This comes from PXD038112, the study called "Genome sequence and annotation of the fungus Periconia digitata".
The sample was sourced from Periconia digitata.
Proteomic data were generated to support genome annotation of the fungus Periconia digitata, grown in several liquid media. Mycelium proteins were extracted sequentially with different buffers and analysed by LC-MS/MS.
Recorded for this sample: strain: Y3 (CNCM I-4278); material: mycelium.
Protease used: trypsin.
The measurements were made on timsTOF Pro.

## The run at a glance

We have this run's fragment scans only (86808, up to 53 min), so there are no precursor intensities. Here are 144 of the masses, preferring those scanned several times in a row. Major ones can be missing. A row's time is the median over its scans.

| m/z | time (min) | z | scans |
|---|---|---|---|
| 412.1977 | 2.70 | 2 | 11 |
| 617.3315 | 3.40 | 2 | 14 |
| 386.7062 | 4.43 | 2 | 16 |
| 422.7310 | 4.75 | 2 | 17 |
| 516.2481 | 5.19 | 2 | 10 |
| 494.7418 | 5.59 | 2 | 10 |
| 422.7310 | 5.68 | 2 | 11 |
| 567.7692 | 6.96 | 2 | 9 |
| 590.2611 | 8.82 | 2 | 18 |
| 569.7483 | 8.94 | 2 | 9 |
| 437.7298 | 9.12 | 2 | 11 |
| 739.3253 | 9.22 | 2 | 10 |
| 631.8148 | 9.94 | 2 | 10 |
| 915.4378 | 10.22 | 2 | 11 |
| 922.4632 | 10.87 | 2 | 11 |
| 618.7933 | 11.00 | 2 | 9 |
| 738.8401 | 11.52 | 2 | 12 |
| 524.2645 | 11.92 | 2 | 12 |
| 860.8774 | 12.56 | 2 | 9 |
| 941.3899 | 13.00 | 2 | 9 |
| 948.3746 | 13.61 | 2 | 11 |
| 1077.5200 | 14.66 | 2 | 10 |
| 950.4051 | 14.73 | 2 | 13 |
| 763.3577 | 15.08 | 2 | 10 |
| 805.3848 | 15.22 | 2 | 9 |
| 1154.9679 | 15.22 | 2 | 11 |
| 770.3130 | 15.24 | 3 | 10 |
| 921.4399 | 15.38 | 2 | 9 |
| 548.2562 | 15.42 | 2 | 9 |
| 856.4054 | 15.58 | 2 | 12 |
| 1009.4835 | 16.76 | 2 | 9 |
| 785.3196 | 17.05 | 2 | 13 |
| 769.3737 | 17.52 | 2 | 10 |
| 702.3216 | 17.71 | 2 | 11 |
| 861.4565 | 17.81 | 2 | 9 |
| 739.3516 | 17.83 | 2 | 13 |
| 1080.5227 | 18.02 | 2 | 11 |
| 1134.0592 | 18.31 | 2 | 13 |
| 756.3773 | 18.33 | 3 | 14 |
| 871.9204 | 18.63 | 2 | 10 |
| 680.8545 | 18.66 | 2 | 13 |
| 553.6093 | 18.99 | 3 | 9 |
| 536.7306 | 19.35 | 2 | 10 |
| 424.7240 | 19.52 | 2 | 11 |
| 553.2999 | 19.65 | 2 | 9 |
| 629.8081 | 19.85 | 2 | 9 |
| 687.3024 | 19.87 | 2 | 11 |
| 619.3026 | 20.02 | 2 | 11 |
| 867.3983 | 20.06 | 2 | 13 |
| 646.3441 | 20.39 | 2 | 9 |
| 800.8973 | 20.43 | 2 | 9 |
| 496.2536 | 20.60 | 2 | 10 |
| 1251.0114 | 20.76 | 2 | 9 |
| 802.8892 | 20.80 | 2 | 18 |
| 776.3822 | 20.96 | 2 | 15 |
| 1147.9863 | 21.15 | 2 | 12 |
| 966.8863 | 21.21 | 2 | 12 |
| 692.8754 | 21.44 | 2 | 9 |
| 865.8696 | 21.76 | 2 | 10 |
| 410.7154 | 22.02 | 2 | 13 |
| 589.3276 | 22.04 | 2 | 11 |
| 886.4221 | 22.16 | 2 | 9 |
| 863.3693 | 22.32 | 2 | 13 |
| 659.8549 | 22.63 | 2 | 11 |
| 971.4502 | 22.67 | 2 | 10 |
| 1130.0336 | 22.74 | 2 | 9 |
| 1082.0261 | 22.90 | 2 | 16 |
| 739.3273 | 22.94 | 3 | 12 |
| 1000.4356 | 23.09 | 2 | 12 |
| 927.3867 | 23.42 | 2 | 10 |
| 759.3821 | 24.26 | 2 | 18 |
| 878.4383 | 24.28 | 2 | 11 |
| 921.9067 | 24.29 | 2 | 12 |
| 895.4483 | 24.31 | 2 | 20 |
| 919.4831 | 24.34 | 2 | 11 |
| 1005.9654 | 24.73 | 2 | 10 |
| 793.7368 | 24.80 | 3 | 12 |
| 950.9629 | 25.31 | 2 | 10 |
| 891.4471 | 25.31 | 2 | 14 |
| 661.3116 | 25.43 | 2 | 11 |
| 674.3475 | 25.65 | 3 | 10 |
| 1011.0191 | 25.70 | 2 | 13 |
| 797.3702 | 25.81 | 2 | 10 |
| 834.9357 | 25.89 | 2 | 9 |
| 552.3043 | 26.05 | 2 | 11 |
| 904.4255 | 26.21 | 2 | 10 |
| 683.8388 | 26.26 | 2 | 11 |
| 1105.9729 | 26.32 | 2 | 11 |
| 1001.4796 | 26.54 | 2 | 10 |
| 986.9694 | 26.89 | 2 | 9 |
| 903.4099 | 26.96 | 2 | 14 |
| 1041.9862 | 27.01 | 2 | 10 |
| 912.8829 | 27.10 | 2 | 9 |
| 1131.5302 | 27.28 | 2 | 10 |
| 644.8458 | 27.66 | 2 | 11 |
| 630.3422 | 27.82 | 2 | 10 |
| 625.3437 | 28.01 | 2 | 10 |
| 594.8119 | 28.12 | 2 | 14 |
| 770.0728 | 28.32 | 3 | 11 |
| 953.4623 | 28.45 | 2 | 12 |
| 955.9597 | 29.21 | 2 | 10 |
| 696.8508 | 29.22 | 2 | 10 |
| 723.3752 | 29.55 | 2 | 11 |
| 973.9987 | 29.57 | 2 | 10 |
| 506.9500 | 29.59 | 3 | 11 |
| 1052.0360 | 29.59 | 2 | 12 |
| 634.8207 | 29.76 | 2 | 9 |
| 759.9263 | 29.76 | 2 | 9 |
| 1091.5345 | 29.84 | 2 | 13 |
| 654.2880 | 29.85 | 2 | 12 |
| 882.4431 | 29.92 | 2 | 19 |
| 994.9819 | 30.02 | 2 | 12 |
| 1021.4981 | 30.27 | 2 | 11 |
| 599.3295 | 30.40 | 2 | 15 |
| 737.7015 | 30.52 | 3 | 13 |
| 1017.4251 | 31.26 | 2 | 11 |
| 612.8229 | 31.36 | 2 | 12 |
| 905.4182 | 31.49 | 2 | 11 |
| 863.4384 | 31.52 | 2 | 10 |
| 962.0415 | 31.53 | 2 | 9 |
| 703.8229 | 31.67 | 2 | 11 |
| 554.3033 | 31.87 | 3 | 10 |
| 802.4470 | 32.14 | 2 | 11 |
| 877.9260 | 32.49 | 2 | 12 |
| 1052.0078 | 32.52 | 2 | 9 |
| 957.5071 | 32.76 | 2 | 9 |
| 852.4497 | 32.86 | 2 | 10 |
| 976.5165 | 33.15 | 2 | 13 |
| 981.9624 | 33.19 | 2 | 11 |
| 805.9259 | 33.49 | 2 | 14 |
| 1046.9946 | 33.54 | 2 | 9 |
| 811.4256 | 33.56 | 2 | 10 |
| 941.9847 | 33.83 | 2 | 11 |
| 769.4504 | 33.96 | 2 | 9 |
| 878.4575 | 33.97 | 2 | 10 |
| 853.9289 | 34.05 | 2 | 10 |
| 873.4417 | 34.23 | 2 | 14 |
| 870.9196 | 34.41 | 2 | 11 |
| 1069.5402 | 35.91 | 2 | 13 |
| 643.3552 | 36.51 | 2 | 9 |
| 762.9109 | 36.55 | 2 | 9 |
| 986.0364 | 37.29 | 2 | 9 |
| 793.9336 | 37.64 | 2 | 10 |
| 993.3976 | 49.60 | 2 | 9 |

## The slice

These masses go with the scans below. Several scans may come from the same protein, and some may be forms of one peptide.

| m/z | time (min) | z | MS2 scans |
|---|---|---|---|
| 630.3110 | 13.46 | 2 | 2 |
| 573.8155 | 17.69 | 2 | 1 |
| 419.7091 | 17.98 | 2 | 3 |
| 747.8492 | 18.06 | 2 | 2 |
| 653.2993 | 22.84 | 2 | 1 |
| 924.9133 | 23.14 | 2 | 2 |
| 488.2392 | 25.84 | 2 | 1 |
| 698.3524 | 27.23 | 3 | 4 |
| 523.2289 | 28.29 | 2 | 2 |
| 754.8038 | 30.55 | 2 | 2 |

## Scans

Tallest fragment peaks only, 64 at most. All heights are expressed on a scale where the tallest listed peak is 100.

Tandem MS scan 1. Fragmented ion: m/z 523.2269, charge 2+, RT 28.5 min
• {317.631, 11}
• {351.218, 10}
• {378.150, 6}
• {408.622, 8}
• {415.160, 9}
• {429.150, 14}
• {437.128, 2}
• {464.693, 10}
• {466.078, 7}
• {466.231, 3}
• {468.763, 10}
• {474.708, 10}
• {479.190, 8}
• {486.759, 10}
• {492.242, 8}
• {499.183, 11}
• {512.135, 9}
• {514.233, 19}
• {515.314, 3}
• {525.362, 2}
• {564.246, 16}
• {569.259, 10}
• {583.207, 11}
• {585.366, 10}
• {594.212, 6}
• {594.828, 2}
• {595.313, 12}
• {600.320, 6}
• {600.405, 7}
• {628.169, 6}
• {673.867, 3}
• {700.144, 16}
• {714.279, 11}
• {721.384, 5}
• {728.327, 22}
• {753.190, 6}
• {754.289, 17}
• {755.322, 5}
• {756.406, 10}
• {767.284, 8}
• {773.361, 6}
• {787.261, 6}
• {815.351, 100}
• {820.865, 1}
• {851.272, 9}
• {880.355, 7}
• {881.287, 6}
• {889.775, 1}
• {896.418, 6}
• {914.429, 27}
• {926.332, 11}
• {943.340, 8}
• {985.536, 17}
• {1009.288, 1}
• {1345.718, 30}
Assignments: none made
Peptide call: unidentified

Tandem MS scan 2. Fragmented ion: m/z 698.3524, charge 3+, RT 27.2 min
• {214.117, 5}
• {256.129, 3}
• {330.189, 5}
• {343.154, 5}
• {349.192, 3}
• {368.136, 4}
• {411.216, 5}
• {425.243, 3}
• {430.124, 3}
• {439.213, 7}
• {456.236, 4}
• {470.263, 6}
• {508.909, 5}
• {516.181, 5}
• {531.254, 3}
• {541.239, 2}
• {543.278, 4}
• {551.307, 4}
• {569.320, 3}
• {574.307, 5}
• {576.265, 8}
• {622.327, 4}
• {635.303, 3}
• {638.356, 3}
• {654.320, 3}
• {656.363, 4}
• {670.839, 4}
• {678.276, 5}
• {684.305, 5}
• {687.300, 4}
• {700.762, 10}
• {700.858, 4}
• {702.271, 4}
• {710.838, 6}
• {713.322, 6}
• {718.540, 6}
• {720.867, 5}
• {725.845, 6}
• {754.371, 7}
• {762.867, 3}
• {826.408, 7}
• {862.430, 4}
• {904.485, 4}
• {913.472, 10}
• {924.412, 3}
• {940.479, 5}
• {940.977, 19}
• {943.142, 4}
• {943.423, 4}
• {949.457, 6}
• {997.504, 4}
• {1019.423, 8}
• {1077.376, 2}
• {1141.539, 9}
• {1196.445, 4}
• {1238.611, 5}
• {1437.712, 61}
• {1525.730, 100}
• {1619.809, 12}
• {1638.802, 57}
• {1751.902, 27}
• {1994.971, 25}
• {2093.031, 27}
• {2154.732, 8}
Assignments: 576.27 is y5; 713.32 is y6; 826.41 is y7; 1141.54 is y10; 635.30 is y11^2+; 670.84 is y12^2+; 1437.71 is y13; 762.87 is y14^2+; 940.48 is y17^2+; 997.50 is y18^2+; 214.12 is b2; 343.15 is b3; 456.24 is b4; 569.32 is b5; 656.36 is b6; 924.41 is y8-17; 710.84 is y13-17^2+; 754.37 is y14-17^2+; 1619.81 is y15-18; 439.21 is b4-17; 551.31 is b5-18; 638.36 is b6-18; 2093.03 is prec; 256.13 is internal-SPA
Peptide call: VNEILSPAQSIDIHNAESR 99%

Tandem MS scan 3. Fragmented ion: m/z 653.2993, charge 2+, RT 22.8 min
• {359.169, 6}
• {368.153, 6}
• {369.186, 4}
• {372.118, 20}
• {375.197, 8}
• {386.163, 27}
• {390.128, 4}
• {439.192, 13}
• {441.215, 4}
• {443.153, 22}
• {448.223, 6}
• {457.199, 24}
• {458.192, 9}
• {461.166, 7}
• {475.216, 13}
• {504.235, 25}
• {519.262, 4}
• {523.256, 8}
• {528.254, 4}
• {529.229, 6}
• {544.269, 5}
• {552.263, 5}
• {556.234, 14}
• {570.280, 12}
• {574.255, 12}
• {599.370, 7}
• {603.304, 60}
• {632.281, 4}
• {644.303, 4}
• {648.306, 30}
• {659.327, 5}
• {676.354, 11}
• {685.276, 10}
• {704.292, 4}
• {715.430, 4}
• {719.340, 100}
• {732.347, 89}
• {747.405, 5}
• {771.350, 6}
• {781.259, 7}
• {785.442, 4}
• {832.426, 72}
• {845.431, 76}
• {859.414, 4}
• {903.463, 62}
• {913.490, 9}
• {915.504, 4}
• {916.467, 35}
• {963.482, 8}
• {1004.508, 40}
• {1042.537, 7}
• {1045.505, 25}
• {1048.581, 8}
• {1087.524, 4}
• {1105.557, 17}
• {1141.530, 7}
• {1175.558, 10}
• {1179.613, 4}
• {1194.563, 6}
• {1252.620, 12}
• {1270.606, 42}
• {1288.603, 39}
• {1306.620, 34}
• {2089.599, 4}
Assignments: 375.20 is y3; 504.24 is y4; 603.30 is y5; 732.35 is y6; 845.43 is y7; 916.47 is y8; 1045.51 is y9; 523.26 is y9^2+; 390.13 is b3; 461.17 is b4; 574.26 is b5; 372.12 is b3-18; 443.15 is b4-18; 556.23 is b5-18; 685.28 is b6-18
Peptide call: EMEALEVEEAR 99%

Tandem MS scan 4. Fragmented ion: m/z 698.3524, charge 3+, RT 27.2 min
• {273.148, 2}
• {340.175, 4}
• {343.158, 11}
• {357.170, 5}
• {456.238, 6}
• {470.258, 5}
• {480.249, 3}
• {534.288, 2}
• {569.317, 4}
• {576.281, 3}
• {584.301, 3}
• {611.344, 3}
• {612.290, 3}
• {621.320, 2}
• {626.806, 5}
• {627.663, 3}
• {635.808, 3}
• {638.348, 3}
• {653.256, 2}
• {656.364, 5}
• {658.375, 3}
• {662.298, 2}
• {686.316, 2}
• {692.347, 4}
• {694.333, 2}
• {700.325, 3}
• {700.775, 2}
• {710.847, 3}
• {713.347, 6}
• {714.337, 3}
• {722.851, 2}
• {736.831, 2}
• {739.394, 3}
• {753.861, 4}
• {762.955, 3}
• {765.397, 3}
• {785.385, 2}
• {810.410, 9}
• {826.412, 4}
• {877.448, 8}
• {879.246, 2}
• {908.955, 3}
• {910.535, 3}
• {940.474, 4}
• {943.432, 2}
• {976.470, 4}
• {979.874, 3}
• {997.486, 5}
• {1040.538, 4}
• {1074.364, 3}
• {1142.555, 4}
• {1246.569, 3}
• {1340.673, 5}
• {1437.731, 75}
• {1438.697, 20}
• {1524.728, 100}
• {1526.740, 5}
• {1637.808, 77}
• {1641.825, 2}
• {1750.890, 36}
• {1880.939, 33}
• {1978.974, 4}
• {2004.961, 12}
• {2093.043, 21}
Same precursor as scan 2 and at about the same time. The peaks in common include scan 2's b3, b4, b5, b6, y7, y13, y17^2+ and y18^2+.
Assignments: 576.28 is y5; 357.17 is y6^2+; 826.41 is y7; 1340.67 is y12; 1437.73 is y13; 1524.73 is y14; 1637.81 is y15; 1750.89 is y16; 584.30 is y16^3+; 940.47 is y17^2+; 997.49 is y18^2+; 343.16 is b3; 456.24 is b4; 569.32 is b5; 656.36 is b6; 626.81 is y11-17^2+; 710.85 is y13-17^2+; 753.86 is y14-18^2+; 810.41 is y15-18^2+; 638.35 is b6-18; 692.35 is prec-18^3+; 2093.04 is prec; 470.26 is internal-NEIL
Peptide call: VNEILSPAQSIDIHNAESR 99%

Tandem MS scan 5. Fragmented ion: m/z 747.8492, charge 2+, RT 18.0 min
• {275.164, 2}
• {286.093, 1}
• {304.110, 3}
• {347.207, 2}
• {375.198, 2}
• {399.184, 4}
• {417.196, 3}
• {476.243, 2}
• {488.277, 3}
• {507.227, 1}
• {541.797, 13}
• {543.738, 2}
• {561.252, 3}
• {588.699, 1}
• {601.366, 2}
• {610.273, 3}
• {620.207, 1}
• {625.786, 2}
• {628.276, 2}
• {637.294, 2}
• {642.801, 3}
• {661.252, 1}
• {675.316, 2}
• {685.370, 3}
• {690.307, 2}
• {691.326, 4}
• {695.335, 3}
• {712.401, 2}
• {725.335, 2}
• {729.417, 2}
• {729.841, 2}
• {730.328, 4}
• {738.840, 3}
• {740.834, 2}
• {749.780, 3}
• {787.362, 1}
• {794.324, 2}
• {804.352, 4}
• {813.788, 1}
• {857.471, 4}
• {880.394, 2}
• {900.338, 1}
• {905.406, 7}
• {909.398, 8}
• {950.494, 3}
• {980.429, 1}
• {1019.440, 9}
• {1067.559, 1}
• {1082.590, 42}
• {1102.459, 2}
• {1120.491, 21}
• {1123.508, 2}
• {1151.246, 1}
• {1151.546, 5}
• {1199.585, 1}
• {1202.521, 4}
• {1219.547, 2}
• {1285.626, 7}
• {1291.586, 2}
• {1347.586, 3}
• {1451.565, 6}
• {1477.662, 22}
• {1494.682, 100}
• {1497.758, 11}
Assignments: 275.16 is y2; 690.31 is y5; 804.35 is y6; 905.41 is y7; 1019.44 is y8; 1120.49 is y9; 1219.55 is y10; 610.27 is y10^2+; 1347.59 is y12; 375.20 is b4; 476.24 is b5; 691.33 is b7; 1102.46 is y9-18; 637.29 is y11-17^2+; 787.36 is b8-18; 1202.52 is b11-18; 738.84 is prec-18^2+; 1494.68 is prec
Peptide call: FGAVTNTNNDWQK 99%

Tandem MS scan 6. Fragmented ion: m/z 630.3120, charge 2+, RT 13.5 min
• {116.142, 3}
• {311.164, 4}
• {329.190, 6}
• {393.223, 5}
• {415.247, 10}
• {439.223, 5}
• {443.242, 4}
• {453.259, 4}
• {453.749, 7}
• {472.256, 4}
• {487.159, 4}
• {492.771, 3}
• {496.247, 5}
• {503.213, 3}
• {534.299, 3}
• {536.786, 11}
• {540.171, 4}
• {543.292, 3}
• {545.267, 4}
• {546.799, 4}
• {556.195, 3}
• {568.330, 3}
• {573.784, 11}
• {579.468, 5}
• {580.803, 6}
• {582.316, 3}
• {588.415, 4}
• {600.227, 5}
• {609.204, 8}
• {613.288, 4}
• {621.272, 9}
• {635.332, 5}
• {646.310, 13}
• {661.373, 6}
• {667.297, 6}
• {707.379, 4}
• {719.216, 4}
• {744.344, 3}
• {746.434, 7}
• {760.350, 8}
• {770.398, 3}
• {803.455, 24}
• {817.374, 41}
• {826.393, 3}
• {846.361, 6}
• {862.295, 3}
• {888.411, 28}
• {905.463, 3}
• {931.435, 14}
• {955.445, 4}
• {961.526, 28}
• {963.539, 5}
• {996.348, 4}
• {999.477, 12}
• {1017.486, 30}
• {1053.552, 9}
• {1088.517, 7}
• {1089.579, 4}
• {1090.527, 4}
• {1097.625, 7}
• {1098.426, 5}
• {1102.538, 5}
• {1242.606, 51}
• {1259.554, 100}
Assignments: 329.19 is y3; 545.27 is y5; 646.31 is y6; 760.35 is y7; 817.37 is y8; 1017.49 is y10; 443.24 is b4; 931.44 is b9; 999.48 is y10-18; 826.39 is b8-18
Peptide call: LESLGNTESPGR 99%

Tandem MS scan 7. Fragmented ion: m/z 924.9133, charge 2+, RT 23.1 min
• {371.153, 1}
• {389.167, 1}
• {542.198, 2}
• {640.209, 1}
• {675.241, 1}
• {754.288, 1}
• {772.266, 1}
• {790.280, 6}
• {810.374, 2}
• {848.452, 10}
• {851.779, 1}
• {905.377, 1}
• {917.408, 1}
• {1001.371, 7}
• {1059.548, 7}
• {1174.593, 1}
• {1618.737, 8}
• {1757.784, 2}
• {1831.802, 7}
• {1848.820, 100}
Assignments: 848.45 is y7; 1059.55 is y9; 1174.59 is y10; 1618.74 is y15; 389.17 is b4; 675.24 is b7; 790.28 is b8; 1001.37 is b10; 371.15 is b4-18; 772.27 is b8-18; 1848.82 is prec
Peptide call: TESAGNDDPNPSQTFLR 90%

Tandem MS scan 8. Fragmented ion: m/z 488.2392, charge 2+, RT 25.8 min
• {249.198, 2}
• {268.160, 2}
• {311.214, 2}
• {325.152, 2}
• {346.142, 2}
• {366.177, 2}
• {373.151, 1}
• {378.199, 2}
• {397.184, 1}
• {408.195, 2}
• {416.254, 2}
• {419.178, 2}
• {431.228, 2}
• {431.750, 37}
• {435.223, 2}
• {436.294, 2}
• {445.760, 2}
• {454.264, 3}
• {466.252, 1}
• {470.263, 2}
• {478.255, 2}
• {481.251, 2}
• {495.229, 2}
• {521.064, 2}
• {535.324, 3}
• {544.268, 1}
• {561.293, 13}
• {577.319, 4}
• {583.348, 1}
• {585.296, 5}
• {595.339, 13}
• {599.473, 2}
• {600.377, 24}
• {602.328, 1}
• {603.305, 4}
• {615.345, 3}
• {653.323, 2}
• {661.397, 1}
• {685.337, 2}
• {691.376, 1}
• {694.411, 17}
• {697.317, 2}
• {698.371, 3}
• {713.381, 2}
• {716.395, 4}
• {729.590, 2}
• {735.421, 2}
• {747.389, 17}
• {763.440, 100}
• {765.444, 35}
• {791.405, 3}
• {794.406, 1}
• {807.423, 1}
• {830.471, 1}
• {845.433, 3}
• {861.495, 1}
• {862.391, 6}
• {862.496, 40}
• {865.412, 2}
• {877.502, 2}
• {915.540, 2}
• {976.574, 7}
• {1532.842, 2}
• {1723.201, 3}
Assignments: none made
Peptide call: unidentified

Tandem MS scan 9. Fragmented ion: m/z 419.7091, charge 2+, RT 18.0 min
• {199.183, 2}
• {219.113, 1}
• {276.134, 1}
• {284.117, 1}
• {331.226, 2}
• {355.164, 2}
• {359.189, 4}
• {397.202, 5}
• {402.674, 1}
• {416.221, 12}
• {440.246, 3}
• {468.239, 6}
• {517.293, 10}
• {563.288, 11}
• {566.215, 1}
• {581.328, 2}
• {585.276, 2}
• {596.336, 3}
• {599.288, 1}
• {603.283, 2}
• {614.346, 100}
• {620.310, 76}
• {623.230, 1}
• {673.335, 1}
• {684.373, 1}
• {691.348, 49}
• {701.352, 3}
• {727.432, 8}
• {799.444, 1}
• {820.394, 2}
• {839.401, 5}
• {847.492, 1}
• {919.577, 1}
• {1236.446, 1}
Assignments: none made
Peptide call: no peptide assigned

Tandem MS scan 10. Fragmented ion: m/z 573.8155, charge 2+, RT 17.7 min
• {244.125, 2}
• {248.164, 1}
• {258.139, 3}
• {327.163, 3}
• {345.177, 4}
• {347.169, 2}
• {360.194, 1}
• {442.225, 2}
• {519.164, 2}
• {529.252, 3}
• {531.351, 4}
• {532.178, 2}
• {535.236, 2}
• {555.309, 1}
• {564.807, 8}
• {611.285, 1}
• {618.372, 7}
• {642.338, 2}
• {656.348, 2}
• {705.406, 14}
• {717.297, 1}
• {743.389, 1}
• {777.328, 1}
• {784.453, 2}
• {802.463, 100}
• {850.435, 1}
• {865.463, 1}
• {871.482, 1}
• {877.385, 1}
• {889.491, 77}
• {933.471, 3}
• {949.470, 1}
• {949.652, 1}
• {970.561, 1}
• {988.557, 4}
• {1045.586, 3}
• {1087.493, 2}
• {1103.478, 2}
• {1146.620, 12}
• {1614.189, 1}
Assignments: 248.16 is y2; 531.35 is y5; 618.37 is y6; 705.41 is y7; 802.46 is y8; 889.49 is y9; 988.56 is y10; 1045.59 is y11; 258.14 is b3; 345.18 is b4; 442.23 is b5; 529.25 is b6; 784.45 is y8-18; 871.48 is y9-18; 970.56 is y10-18; 327.16 is b4-18; 564.81 is prec-18^2+; 1146.62 is prec; 244.13 is internal-GVS; 555.31 is internal-PSSGIL
Peptide call: TGVSPSSGILTK 99%

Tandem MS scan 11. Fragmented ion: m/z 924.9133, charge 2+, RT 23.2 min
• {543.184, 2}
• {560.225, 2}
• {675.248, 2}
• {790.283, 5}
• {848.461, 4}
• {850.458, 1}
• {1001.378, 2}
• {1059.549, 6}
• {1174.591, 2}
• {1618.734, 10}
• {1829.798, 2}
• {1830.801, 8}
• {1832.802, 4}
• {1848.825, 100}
The same precursor as scan 7 and at about the same time. Recurring here: scan 7's b7, b8, b10, y7, y9, y10 and y15.
Assignments: 848.46 is y7; 1059.55 is y9; 1174.59 is y10; 1618.73 is y15; 560.23 is b6; 675.25 is b7; 790.28 is b8; 1001.38 is b10; 1848.83 is prec
Peptide call: TESAGNDDPNPSQTFLR 90%

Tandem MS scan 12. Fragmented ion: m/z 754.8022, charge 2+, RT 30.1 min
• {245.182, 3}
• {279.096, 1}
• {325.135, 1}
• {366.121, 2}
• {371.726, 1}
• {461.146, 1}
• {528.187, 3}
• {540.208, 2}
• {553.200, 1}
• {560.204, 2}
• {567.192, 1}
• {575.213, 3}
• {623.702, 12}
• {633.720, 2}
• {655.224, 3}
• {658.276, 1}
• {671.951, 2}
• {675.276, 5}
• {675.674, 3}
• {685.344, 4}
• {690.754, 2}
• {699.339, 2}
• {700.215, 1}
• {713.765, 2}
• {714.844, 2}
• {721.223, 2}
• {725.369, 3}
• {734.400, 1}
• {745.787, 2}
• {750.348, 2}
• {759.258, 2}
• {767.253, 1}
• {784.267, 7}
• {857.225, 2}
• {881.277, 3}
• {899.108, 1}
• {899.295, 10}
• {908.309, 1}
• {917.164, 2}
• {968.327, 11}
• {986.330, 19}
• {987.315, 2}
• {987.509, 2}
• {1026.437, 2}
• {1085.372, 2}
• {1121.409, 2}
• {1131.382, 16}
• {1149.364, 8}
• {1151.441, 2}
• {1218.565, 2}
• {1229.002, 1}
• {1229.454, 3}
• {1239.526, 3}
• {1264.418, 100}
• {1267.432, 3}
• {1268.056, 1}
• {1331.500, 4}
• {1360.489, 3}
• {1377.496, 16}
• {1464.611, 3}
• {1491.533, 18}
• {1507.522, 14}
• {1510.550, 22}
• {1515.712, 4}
Assignments: 245.18 is y2; 655.22 is b6; 784.27 is b7; 899.30 is b8; 986.33 is b9; 1264.42 is b11; 1377.50 is b12; 881.28 is b8-18; 968.33 is b9-18; 1131.38 is b10-18; 623.70 is b11-18^2+; 745.79 is prec-18^2+; 279.10 is internal-YD; 461.15 is internal-SDEE
Peptide call: HDASDEEDSYDIL 99%

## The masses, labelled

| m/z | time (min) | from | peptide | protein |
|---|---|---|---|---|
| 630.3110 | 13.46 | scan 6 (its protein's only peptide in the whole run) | LESLGNTESPGR | TECPR1-like DysF domain-containing protein (A0A9W4XU17) (rests on one peptide) |
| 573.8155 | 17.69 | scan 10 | TGVSPSSGILTK | Uncharacterized protein (A0A9W4XMF1) |
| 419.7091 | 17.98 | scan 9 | not assigned | - |
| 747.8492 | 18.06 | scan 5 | FGAVTNTNNDWQK | Uncharacterized protein (A0A9W4XMF1) |
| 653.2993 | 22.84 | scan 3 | EMEALEVEEAR | Folylpolyglutamate synthase (A0A9W4XNS0) |
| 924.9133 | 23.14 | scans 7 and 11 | TESAGNDDPNPSQTFLR | Folylpolyglutamate synthase (A0A9W4XNS0) |
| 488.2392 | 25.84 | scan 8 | not assigned | - |
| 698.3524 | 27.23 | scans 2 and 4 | VNEILSPAQSIDIHNAESR | Folylpolyglutamate synthase (A0A9W4XNS0) |
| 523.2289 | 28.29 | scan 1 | not assigned | - |
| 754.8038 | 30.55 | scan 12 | HDASDEEDSYDIL | Folylpolyglutamate synthase (A0A9W4XNS0) |

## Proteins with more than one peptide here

- Scans 2, 3, 4, 7, 11 and 12: 4 peptides of Folylpolyglutamate synthase (PDIGIT_LOCUS11821, A0A9W4XNS0). These scans cover residues 448-466, 490-500, 533-545 and 553-569 of its 612 residues.
- Scans 5 and 10: 2 peptides of Uncharacterized protein (PDIGIT_LOCUS10435, A0A9W4XMF1). These scans cover residues 200-211 and 213-225 of its 286 residues.